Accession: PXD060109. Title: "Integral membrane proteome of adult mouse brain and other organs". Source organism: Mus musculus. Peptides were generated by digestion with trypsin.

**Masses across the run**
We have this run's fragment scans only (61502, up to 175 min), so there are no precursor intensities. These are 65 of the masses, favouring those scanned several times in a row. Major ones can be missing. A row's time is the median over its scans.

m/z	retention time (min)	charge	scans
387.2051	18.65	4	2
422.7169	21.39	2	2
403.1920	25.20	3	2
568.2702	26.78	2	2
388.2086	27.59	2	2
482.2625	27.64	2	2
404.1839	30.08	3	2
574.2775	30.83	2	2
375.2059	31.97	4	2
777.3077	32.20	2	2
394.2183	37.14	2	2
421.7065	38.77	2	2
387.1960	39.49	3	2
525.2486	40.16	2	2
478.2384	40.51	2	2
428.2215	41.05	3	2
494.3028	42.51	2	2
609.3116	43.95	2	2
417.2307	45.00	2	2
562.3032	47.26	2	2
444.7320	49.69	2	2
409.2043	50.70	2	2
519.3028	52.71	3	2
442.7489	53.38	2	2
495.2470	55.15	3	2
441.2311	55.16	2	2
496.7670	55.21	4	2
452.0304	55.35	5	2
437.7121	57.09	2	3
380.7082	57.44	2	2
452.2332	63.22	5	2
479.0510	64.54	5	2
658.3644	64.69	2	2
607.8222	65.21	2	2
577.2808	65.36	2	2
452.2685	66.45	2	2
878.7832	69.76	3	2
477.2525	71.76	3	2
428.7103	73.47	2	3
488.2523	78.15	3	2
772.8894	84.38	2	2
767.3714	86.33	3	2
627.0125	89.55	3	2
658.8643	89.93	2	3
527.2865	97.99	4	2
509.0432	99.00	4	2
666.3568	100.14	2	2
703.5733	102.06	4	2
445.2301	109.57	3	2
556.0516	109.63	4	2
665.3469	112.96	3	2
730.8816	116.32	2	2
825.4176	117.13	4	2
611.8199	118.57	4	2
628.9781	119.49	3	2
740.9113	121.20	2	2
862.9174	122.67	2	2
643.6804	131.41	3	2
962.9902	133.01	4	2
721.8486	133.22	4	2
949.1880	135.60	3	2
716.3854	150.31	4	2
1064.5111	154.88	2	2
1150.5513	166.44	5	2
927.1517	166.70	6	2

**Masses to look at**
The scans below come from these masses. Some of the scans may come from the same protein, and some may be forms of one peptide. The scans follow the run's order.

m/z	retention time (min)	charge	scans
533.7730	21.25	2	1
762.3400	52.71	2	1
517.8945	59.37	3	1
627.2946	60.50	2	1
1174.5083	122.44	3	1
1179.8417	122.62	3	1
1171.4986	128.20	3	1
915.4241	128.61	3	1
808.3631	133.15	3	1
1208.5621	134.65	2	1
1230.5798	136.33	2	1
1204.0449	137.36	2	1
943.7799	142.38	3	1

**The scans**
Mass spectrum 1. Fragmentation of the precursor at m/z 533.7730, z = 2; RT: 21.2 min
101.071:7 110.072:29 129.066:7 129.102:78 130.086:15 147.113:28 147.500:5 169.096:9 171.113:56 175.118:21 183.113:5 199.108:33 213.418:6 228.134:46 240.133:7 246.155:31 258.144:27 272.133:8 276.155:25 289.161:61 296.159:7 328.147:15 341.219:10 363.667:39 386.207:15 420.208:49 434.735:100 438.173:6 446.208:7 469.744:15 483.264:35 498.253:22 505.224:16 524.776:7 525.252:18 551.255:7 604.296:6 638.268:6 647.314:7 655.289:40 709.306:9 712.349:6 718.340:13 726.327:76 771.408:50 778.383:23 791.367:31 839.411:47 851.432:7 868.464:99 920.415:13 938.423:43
Assigned peaks: 175.118 (y1 +R) | 289.161 (y2 +N) | 655.289 (y5 +GH(cam)D) | 328.147 (y5++) | 726.327 (y6 +A) | 363.667 (y6++) | 839.411 (y7 +L) | 420.208 (y7++) | 469.744 (y8++ +V) | 498.253 (y9++ +G) | 129.066 (b2 +AG) | 228.134 (b3 +V) | 341.219 (b4 +L) | 778.383 (b8) | 272.133 (y2-NH3) | 638.268 (y5-NH3) | 709.306 (y6-NH3) | 101.071 (a2) | 438.173 (int AGH(cam)D) | 110.072 (immonium H)
Assignment: AGVLAGH(cam)DNR
Certainty: possible
Runners-up: AGVLAGHD(cam)NR - unlikely
These differ only in where the modification sits.
Protein: Guanine nucleotide-binding protein G(I)/G(S)/G(T) subunit beta-1 (Gnb1, P62874) (or a close relative), if the peptide is right

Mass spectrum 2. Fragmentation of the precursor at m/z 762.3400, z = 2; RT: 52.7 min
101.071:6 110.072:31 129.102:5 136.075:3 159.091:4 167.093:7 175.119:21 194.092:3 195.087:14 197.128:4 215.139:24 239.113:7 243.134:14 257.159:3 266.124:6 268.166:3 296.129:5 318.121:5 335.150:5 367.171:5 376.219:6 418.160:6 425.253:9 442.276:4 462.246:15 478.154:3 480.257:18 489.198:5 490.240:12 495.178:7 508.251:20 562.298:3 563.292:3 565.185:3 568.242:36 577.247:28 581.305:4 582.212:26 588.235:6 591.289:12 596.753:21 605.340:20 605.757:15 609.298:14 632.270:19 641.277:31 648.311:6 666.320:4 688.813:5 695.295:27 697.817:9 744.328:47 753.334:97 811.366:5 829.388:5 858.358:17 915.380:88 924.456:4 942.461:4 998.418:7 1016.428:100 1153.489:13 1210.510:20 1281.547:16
Assigned peaks: 175.119 (y1 +R) | 335.150 (y2 +C(cam)) | 495.178 (y3 +C(cam)) | 582.212 (y4 +S) | 695.295 (y5 +L) | 858.358 (y6 +Y) | 915.380 (y7 +G) | 1016.428 (y8 +T) | 1153.489 (y9 +H) | 577.247 (y9++) | 1210.510 (y10 +G) | 605.757 (y10++) | 1281.547 (y11 +A) | 641.277 (y11++) | 697.817 (y12++ +L) | 243.134 (b2 +EL) | 508.251 (b5 +AGH) | 609.298 (b6 +T) | 666.320 (b7 +G) | 829.388 (b8 +Y) | 942.461 (b9 +L) | 318.121 (y2-NH3) | 478.154 (y3-NH3) | 565.185 (y4-NH3) | 998.418 (y8-H2O) | 568.242 (y9-H2O++) | 596.753 (y10-H2O++) | 632.270 (y11-H2O++) | 688.813 (y12-H2O++) | 490.240 (b5-H2O) | 591.289 (b6-H2O) | 648.311 (b7-H2O) | 811.366 (b8-H2O) | 924.456 (b9-H2O) | 215.139 (a2) | 480.257 (a5) | 581.305 (a6) | 753.334 (parent-H2O++) | 167.093 (int GH-CO) | 195.087 (int GH) | 239.113 (int HT) | 266.124 (int AGH) | 367.171 (int AGHT) | 110.072 (immonium H) | 136.075 (immonium Y)
Assignment: ELAGHTGYLSC(cam)C(cam)R
Certainty: confident
Runners-up: none in contention
Protein: Guanine nucleotide-binding protein G(I)/G(S)/G(T) subunit beta-1 (Gnb1, P62874)

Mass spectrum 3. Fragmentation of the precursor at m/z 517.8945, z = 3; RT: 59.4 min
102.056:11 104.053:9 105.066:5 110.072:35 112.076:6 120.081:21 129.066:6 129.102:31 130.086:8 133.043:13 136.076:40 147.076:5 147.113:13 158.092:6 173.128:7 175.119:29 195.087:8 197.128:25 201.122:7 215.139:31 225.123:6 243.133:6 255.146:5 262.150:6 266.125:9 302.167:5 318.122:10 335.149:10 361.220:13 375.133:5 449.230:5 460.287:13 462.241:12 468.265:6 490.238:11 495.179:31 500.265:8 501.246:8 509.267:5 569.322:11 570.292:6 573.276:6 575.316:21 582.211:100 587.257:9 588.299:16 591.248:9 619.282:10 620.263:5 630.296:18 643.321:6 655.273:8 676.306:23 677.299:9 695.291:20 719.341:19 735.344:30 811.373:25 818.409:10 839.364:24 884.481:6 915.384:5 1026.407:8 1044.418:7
Against scan 2, this peptide measures about 28.00 Da heavier. Shared peaks include scan 2's b2, y1, y2, y3, y4, y5 and y7. Shifted by that mass, divided by the ion's charge: scan 2's y8 to 1044.418, y9++ to 591.248, y11++ to 655.273.
Assigned peaks: 175.119 (y1 +R) | 335.149 (y2 +C(cam)) | 495.179 (y3 +C(cam)) | 582.211 (y4 +S) | 695.291 (y5 +L) | 915.384 (y7 +GY) | 1044.418 (y8 +T(fo)) | 591.248 (y9++ +H) | 655.273 (y11++ +AG) | 243.133 (b2 +EL) | 158.092 (y1-NH3) | 318.122 (y2-NH3) | 1026.407 (y8-H2O) | 225.123 (b2-H2O) | 490.238 (b5-H2O) | 619.282 (b6-H2O) | 676.306 (b7-H2O) | 839.364 (b8-H2O) | 102.056 (a1) | 215.139 (a2) | 129.066 (int AG) | 173.128 (int LS-CO) | 195.087 (int GH) | 201.122 (int LS) | 266.125 (int AGH) | 110.072 (immonium H) | 133.043 (immonium C(cam)) | 136.076 (immonium Y)
Assignment: ELAGHT(fo)GYLSC(cam)C(cam)R
Certainty: probable
Runners-up: none in contention
Protein: Guanine nucleotide-binding protein G(I)/G(S)/G(T) subunit beta-1 (Gnb1, P62874)

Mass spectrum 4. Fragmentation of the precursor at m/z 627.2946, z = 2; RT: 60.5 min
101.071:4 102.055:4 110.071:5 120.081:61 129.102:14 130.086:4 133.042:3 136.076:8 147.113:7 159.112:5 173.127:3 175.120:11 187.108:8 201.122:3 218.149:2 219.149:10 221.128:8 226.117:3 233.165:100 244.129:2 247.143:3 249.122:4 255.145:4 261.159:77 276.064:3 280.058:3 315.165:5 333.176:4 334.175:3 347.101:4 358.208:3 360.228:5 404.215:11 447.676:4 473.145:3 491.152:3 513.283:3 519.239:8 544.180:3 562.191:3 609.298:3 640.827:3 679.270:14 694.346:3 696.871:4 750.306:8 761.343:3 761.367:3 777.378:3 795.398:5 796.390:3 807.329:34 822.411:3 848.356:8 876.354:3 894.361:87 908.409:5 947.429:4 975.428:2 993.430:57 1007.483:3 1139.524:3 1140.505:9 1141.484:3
Assigned peaks: 147.113 (y1 +K) | 218.149 (y2 +A) | 333.176 (y3 +S(fo)) | 404.215 (y4 +A) | 519.239 (y5 +D) | 679.270 (y6 +C(cam)) | 750.306 (y7 +A) | 807.329 (y8 +G) | 894.361 (y9 +S) | 993.430 (y10 +V) | 1140.505 (y11 +F) | 261.159 (b2 +LF) | 360.228 (b3 +V) | 129.102 (y1-H2O) | 130.086 (y1-NH3) | 201.122 (y2-NH3) | 315.165 (y3-H2O) | 876.354 (y9-H2O) | 975.428 (y10-H2O) | 233.165 (a2) | 159.112 (int VS-CO) | 187.108 (int VS) | 219.149 (int FV-CO) | 226.117 (int VSG-H2O) | 244.129 (int VSG) | 247.143 (int FV) | 276.064 (int C(cam)D) | 334.175 (int FVS) | 347.101 (int AC(cam)D) | 120.081 (immonium F) | 133.042 (immonium C(cam))
Assignment: LFVSGAC(cam)DAS(fo)AK
Certainty: probable
Runners-up: none in contention
Protein: Guanine nucleotide-binding protein G(I)/G(S)/G(T) subunit beta-1 (Gnb1, P62874)

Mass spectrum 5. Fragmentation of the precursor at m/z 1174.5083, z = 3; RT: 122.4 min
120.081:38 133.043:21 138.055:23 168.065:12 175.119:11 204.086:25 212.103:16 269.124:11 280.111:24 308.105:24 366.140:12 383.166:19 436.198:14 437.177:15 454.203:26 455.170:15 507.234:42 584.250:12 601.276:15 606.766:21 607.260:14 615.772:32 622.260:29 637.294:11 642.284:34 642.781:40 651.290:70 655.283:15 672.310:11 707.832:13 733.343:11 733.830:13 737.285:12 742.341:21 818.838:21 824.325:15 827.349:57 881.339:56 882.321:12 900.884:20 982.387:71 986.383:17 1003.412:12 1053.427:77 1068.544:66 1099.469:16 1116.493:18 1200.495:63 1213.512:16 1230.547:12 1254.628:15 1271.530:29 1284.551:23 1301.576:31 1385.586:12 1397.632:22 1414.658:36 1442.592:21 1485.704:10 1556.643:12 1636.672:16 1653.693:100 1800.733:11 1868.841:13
Assigned peaks: 175.119 (y1 +R) | 436.198 (y3 +TC(cam)) | 507.234 (y4 +A) | 622.260 (y5 +D) | 737.285 (y6 +D) | 824.325 (y7 +S) | 881.339 (y8 +G) | 982.387 (y9 +T) | 1053.427 (y10 +A) | 1200.495 (y11 +F) | 1271.530 (y12 +A) | 1385.586 (y13 +N) | 1442.592 (y14 +G) | 1556.643 (y15 +N) | 1653.693 (y16 +P) | 827.349 (y16++) | 900.884 (y17++ +F) | 672.310 (b6) | 1003.412 (b9 +ESD) | 1116.493 (b10 +I) | 1230.547 (b11 +N) | 615.772 (b11++) | 1301.576 (b12 +A) | 651.290 (b12++) | 1414.658 (b13 +I) | 707.832 (b13++) | 1868.841 (b16 +C(cam)FF) | 1636.672 (y16-NH3) | 818.838 (y16-NH3++) | 212.103 (b2-H2O) | 655.283 (b6-NH3) | 986.383 (b9-NH3) | 1099.469 (b10-NH3) | 1213.512 (b11-NH3) | 606.766 (b11-H2O++) | 607.260 (b11-NH3++) | 1284.551 (b12-NH3) | 642.284 (b12-H2O++) | 642.781 (b12-NH3++) | 1397.632 (b13-NH3) | 269.124 (int PNG) | 280.111 (int C(cam)F-CO) | 308.105 (int C(cam)F) | 383.166 (int PNGN) | 454.203 (int PNGNA) | 601.276 (int PNGNAF) | 120.081 (immonium F) | 133.043 (immonium C(cam))
Assignment: QTFTGHESDINAIC(cam)FFPNGNAFATGSDDATC(cam)R
Certainty: confident
Runners-up: none in contention
Protein: Guanine nucleotide-binding protein G(I)/G(S)/G(T) subunit beta-1 (Gnb1, P62874)

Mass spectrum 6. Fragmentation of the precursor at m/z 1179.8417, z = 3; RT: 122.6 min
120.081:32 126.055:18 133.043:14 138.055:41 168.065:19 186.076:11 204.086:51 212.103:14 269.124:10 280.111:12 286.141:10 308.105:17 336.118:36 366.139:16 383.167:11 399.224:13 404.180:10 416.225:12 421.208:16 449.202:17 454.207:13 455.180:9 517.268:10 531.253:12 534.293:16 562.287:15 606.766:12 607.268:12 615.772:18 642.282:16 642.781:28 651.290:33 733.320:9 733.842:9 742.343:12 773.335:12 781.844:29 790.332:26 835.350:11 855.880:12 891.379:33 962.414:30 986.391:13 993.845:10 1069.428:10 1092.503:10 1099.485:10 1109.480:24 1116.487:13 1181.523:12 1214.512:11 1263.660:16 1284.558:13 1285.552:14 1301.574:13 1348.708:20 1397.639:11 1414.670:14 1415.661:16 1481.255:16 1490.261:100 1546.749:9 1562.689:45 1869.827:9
Assigned peaks: nothing assigned
Assignment: no reliable match

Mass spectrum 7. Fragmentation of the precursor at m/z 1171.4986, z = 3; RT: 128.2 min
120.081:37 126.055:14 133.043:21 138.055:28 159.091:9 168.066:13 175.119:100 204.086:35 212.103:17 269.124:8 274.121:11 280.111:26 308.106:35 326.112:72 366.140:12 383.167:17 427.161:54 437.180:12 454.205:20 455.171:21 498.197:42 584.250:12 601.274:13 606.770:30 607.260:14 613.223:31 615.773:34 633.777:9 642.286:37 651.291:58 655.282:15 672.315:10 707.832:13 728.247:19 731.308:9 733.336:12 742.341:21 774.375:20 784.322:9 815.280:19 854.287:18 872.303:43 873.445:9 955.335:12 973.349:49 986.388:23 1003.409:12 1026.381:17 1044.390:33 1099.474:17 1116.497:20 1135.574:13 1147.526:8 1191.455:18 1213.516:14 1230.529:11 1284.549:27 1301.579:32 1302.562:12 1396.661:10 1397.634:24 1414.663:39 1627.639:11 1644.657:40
Relative to scan 5, this peptide measures about 9.03 Da lighter. Shared peaks include that scan's b10, b11, b11++, b12, b12++, b13, b13++ and y1. Shifted by that mass: scan 5's y3 to 427.161, y4 to 498.197, y5 to 613.223, y6 to 728.247, y7 to 815.280.
Assigned peaks: 175.119 (y1 +R) | 326.112 (y2 +C(triox)) | 427.161 (y3 +T) | 498.197 (y4 +A) | 613.223 (y5 +D) | 728.247 (y6 +D) | 815.280 (y7 +S) | 872.303 (y8 +G) | 973.349 (y9 +T) | 1044.390 (y10 +A) | 1191.455 (y11 +F) | 1644.657 (y16) | 672.315 (b6) | 1003.409 (b9 +ESD) | 1116.497 (b10 +I) | 1230.529 (b11 +N) | 615.773 (b11++) | 1301.579 (b12 +A) | 651.291 (b12++) | 1414.663 (b13 +I) | 707.832 (b13++) | 854.287 (y8-H2O) | 955.335 (y9-H2O) | 1026.381 (y10-H2O) | 1627.639 (y16-NH3) | 212.103 (b2-H2O) | 655.282 (b6-NH3) | 784.322 (b7-NH3) | 986.388 (b9-NH3) | 1099.474 (b10-NH3) | 1213.516 (b11-NH3) | 606.770 (b11-H2O++) | 607.260 (b11-NH3++) | 1284.549 (b12-NH3) | 642.286 (b12-H2O++) | 1396.661 (b13-H2O) | 1397.634 (b13-NH3) | 269.124 (int PNG) | 274.121 (int IC(cam)) | 280.111 (int C(cam)F-CO) | 308.106 (int C(cam)F) | 383.167 (int PNGN) | 454.205 (int PNGNA) | 455.171 (int C(cam)FF) | 601.274 (int PNGNAF) | 120.081 (immonium F) | 133.043 (immonium C(cam))
Assignment: QTFTGHESDINAIC(cam)FFPNGNAFATGSDDATC(triox)R
Certainty: probable
Runners-up: none in contention
Protein: Guanine nucleotide-binding protein G(I)/G(S)/G(T) subunit beta-1 (Gnb1, P62874)

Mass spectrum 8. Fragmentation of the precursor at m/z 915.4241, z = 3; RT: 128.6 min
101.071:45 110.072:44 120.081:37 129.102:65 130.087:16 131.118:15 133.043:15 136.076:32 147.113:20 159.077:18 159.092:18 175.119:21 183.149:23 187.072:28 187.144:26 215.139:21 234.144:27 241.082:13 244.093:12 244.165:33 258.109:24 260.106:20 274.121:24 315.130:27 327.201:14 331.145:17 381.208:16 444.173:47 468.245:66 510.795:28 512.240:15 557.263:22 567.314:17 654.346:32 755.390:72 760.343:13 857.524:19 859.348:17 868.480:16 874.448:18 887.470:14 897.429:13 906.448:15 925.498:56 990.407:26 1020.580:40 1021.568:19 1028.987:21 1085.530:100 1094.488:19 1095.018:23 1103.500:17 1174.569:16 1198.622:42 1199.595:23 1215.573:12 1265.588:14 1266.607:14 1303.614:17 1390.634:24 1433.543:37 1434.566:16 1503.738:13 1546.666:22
Assigned peaks: 147.113 (y1 +K) | 234.144 (y2 +S) | 381.208 (y3 +F) | 468.245 (y4 +S) | 567.314 (y5 +V) | 654.346 (y6 +S) | 755.390 (y7 +T) | 868.480 (y8 +I) | 925.498 (y9 +G) | 1085.530 (y10 +C(cam)) | 1198.622 (y11 +I) | 1028.987 (y18++) | 1215.573 (y21++ +ELM) | 187.072 (b2 +AD) | 315.130 (b3 +Q) | 444.173 (b4 +E) | 557.263 (b5 +L) | 1433.543 (b12) | 1546.666 (b13 +I) | 129.102 (y1-H2O) | 130.087 (y1-NH3) | 159.077 (a2) | 187.144 (int IT-CO) | 215.139 (int IT) | 244.093 (int DQ) | 258.109 (int QE) | 274.121 (int IC(cam)) | 331.145 (int IC(cam)G) | 101.071 (immonium Q) | 110.072 (immonium H) | 120.081 (immonium F) | 133.043 (immonium C(cam)) | 136.076 (immonium Y)
Assignment: ADQELMTYS(fo)HDNIIC(cam)GITSVSFSK
Certainty: possible
Runners-up: ADQELMT(fo)YSHDNIIC(cam)GITSVSFSK - unlikely
These differ only in where the modification sits.
Protein: Guanine nucleotide-binding protein G(I)/G(S)/G(T) subunit beta-1 (Gnb1, P62874)

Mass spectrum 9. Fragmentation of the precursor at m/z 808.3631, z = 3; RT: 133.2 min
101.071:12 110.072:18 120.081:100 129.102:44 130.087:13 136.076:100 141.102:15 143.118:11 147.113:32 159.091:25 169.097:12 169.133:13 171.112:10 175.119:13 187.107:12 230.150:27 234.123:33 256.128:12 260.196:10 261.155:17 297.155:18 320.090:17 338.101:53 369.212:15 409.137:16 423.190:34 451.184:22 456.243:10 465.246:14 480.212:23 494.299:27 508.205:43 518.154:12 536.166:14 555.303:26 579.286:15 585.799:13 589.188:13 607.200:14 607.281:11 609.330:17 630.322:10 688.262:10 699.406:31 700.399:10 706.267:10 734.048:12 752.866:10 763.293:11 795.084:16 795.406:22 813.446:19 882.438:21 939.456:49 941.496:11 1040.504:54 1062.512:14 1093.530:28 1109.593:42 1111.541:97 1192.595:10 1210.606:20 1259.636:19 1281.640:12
Assigned peaks: 147.113 (y1 +K) | 260.196 (y2 +L) | 494.299 (y4 +SF) | 609.330 (y5 +D) | 795.406 (y6 +W) | 882.438 (y7 +S) | 939.456 (y8 +G) | 1040.504 (y9 +T) | 1111.541 (y10 +A) | 1210.606 (y11 +V) | 1281.640 (y12 +A) | 187.107 (b2 +VS) | 338.101 (b3 +C(triox)) | 451.184 (b4 +L) | 508.205 (b5 +G) | 607.281 (b6 +V) | 129.102 (y1-H2O) | 130.087 (y1-NH3) | 1093.530 (y10-H2O) | 1192.595 (y11-H2O) | 169.097 (b2-H2O) | 320.090 (b3-H2O) | 423.190 (a4) | 480.212 (a5) | 143.118 (int LG-CO) | 171.112 (int LG) | 409.137 (int SC(triox)LG) | 120.081 (immonium F) | 159.091 (immonium W)
Assignment: VSC(triox)LGVTDDGM(ox)AVATGSWDSFLK
Certainty: probable
Runners-up: none in contention
Protein: Guanine nucleotide-binding protein G(I)/G(S)/G(T) subunit beta-1 (Gnb1, P62874) (or a close relative)

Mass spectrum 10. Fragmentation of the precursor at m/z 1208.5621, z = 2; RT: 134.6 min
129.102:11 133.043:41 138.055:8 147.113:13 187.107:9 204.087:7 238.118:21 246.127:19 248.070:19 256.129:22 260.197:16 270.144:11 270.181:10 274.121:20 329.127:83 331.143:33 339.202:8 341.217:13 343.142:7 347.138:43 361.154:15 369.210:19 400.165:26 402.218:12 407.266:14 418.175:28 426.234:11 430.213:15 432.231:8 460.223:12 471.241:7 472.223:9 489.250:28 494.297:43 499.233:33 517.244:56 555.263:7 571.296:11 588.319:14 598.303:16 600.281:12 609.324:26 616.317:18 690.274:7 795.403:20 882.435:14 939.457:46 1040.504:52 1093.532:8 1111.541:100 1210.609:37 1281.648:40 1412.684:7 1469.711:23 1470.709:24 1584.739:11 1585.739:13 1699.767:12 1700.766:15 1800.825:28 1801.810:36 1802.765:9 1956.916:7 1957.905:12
Against scan 9, the neutral mass is about 6.96 Da lighter. Recurring here: scan 9's y5, y6, y7, y8, y9, y10, y11 and y12.
Assigned peaks: 147.113 (y1 +K) | 260.197 (y2 +L) | 407.266 (y3 +F) | 494.297 (y4 +S) | 609.324 (y5 +D) | 795.403 (y6 +W) | 882.435 (y7 +S) | 939.457 (y8 +G) | 1040.504 (y9 +T) | 1111.541 (y10 +A) | 1210.609 (y11 +V) | 1281.648 (y12 +A) | 1412.684 (y13 +M) | 1469.711 (y14 +G) | 1584.739 (y15 +D) | 1699.767 (y16 +D) | 1800.825 (y17 +T) | 1956.916 (y19 +GV) | 187.107 (b2 +VS) | 347.138 (b3 +C(cam)) | 460.223 (b4 +L) | 517.244 (b5 +G) | 616.317 (b6 +V) | 129.102 (y1-H2O) | 1093.532 (y10-H2O) | 329.127 (b3-H2O) | 499.233 (b5-H2O) | 598.303 (b6-H2O) | 489.250 (a5) | 588.319 (a6) | 246.127 (int C(cam)L-CO) | 248.070 (int SC(cam)) | 270.181 (int LGV) | 274.121 (int C(cam)L) | 331.143 (int C(cam)LG) | 343.142 (int SC(cam)L-H2O) | 361.154 (int SC(cam)L) | 418.175 (int SC(cam)LG) | 430.213 (int C(cam)LGV) | 133.043 (immonium C(cam)) | 1470.709 (y14 iso1) | 1585.739 (y15 iso1) | 1700.766 (y16 iso1) | 1957.905 (y19 iso1)
Assignment: VSC(cam)LGVTDDGMAVATGSWDSFLK
Certainty: confident
Runners-up: none in contention
Protein: Guanine nucleotide-binding protein G(I)/G(S)/G(T) subunit beta-1 (Gnb1, P62874) (or a close relative)

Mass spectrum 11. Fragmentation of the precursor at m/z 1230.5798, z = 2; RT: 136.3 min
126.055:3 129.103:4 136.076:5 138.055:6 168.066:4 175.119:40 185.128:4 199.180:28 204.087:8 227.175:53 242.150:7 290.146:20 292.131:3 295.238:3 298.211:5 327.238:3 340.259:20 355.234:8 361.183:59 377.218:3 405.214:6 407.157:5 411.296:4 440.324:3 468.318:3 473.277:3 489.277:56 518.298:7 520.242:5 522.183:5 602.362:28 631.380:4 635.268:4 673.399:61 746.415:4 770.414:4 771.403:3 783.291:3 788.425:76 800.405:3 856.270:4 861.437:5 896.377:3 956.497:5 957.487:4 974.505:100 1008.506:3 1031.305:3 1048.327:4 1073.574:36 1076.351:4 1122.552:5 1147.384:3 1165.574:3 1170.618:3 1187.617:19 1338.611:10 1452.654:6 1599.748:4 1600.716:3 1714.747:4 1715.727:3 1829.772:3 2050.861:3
Assigned peaks: 175.119 (y1 +R) | 290.146 (y2 +D) | 361.183 (y3 +A) | 489.277 (y4 +K) | 602.362 (y5 +L) | 673.399 (y6 +A) | 788.425 (y7 +D) | 974.505 (y8 +W) | 1073.574 (y9 +V) | 1187.617 (y10 +N) | 1338.611 (y11 +C(triox)) | 1452.654 (y12 +N) | 1714.747 (y14 +DF) | 1829.772 (y15 +D) | 227.175 (b2 +LL) | 340.259 (b3 +L) | 411.296 (b4 +A) | 468.318 (b5 +G) | 631.380 (b6 +Y) | 746.415 (b7 +D) | 861.437 (b8 +D) | 1008.506 (b9 +F) | 1122.552 (b10 +N) | 770.414 (y7-H2O) | 771.403 (y7-NH3) | 956.497 (y8-H2O) | 957.487 (y8-NH3) | 199.180 (a2) | 440.324 (a5) | 185.128 (int LA) | 242.150 (int LAG) | 292.131 (int AGY) | 298.211 (int LLA) | 355.234 (int LLAG) | 405.214 (int LAGY) | 407.157 (int AGYD) | 136.076 (immonium Y)
Assignment: LLLAGYDDFNC(triox)NVWDALKADR
Certainty: probable
Runners-up: none in contention
Protein: Guanine nucleotide-binding protein G(I)/G(S)/G(T) subunit beta-1 (Gnb1, P62874)

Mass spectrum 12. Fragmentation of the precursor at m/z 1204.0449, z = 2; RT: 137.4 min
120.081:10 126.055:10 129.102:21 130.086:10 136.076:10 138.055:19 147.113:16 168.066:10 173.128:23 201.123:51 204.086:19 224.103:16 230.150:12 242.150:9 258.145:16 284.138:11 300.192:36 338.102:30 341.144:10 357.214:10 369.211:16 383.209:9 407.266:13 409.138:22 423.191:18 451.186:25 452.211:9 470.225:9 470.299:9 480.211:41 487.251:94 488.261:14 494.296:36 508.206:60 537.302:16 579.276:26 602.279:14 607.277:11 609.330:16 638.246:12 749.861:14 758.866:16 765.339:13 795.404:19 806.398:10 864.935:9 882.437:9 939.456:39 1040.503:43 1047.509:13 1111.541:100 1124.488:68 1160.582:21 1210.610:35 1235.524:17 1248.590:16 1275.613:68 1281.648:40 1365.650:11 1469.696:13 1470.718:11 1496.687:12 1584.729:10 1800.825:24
Against scan 10, this peptide measures about 9.03 Da lighter. Shared peaks include scan 10's y8, y9, y10, y11, y12, y14, y15 and y17. Shifted by that mass: scan 10's b3 to 338.102, b4 to 451.186, b5 to 508.206, b6 to 607.277.
Assigned peaks: 147.113 (y1 +K) | 407.266 (y3 +FL) | 494.296 (y4 +S) | 609.330 (y5 +D) | 795.404 (y6 +W) | 882.437 (y7 +S) | 939.456 (y8 +G) | 1040.503 (y9 +T) | 1111.541 (y10 +A) | 1210.610 (y11 +V) | 1281.648 (y12 +A) | 1469.696 (y14 +GM) | 1584.729 (y15 +D) | 1800.825 (y17 +TD) | 338.102 (b3 +VSC(triox)) | 451.186 (b4 +L) | 508.206 (b5 +G) | 607.277 (b6 +V) | 129.102 (y1-H2O) | 130.086 (y1-NH3) | 423.191 (a4) | 480.211 (a5) | 242.150 (int AVA) | 258.145 (int GVT) | 409.138 (int SC(triox)LG) | 120.081 (immonium F)
Assignment: VSC(triox)LGVTDDGMAVATGSWDSFLK
Certainty: probable
Runners-up: none in contention
Protein: Guanine nucleotide-binding protein G(I)/G(S)/G(T) subunit beta-1 (Gnb1, P62874) (or a close relative)

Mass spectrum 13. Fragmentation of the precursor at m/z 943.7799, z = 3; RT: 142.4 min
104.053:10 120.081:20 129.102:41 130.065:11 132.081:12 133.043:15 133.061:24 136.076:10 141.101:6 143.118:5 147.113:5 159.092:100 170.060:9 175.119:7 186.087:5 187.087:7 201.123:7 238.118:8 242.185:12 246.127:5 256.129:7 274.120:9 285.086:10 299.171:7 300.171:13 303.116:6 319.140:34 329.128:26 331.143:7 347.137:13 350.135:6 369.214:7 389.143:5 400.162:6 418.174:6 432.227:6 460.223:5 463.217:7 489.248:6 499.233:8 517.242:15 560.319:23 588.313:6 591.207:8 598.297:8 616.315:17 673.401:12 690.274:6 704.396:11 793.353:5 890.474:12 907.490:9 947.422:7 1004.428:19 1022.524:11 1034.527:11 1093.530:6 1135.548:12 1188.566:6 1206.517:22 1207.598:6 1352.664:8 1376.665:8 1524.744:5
Against scan 10, the neutral mass is about 413.21 Da heavier. The peaks in common include scan 10's b3, b4, b5 and b6. Moved by the same mass: that scan's y1 to 560.319 (y4 here), y2 to 673.401 (y5 here), y4 to 907.490 (y7 here), y5 to 1022.524 (y8 here), y8 to 1352.664 (y11 here).
Assigned peaks: 133.061 (y1 +N) | 319.140 (y2 +W) | 432.227 (y3 +I) | 560.319 (y4 +K) | 673.401 (y5 +L) | 907.490 (y7 +SF) | 1022.524 (y8 +D) | 1352.664 (y11 +GSW) | 1524.744 (y13 +AT) | 347.137 (b3 +VSC(cam)) | 460.223 (b4 +L) | 517.242 (b5 +G) | 616.315 (b6 +V) | 947.422 (b9 +TDD) | 1004.428 (b10 +G) | 1206.517 (b12 +MA) | 890.474 (y7-NH3) | 329.128 (b3-H2O) | 499.233 (b5-H2O) | 598.297 (b6-H2O) | 489.248 (a5) | 588.313 (a6) | 201.123 (int VT) | 242.185 (int LK) | 246.127 (int C(cam)L-CO) | 274.120 (int C(cam)L) | 300.171 (int IW) | 331.143 (int C(cam)LG) | 350.135 (int DSF) | 389.143 (int SWD) | 418.174 (int SC(cam)LG) | 463.217 (int DSFL) | 104.053 (immonium M) | 120.081 (immonium F) | 133.043 (immonium C(cam)) | 159.092 (immonium W)
Assignment: VSC(cam)LGVTDDGMAVATGSWDSFLKIWN
Certainty: confident
Runners-up: none in contention
Protein: Guanine nucleotide-binding protein G(I)/G(S)/G(T) subunit beta-1 (Gnb1, P62874) (or a close relative)

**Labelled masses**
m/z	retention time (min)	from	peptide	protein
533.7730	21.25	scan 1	AGVLAGH(cam)DNR (uncertain)	Gnb1 (or a close relative), if the peptide is right
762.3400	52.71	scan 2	ELAGHTGYLSC(cam)C(cam)R	Gnb1
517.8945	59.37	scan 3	ELAGHT(fo)GYLSC(cam)C(cam)R	Gnb1
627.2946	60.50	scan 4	LFVSGAC(cam)DAS(fo)AK	Gnb1
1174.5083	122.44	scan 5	QTFTGHESDINAIC(cam)FFPNGNAFATGSDDATC(cam)R	Gnb1
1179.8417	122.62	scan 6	not assigned	-
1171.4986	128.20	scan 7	QTFTGHESDINAIC(cam)FFPNGNAFATGSDDATC(triox)R	Gnb1
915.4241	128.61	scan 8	ADQELMTYS(fo)HDNIIC(cam)GITSVSFSK (site uncertain)	Gnb1
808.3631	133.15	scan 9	VSC(triox)LGVTDDGM(ox)AVATGSWDSFLK	Gnb1 (or a close relative)
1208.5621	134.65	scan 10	VSC(cam)LGVTDDGMAVATGSWDSFLK	Gnb1 (or a close relative)
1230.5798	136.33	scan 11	LLLAGYDDFNC(triox)NVWDALKADR	Gnb1
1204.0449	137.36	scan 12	VSC(triox)LGVTDDGMAVATGSWDSFLK	Gnb1 (or a close relative)
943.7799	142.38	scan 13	VSC(cam)LGVTDDGMAVATGSWDSFLKIWN	Gnb1 (or a close relative)

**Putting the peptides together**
- Scans 2, 3, 4, 5, 7, 8, 9, 10, 11, 12 and 13: 7 peptides of Guanine nucleotide-binding protein G(I)/G(S)/G(T) subunit beta-1 (Gnb1, P62874). These scans cover residues 138-150, 198-209, 220-251, 257-280, 284-304 and 315-340 of its 340 residues. 2 of the peptides could also come from a close relative. Scan 1 may belong here too.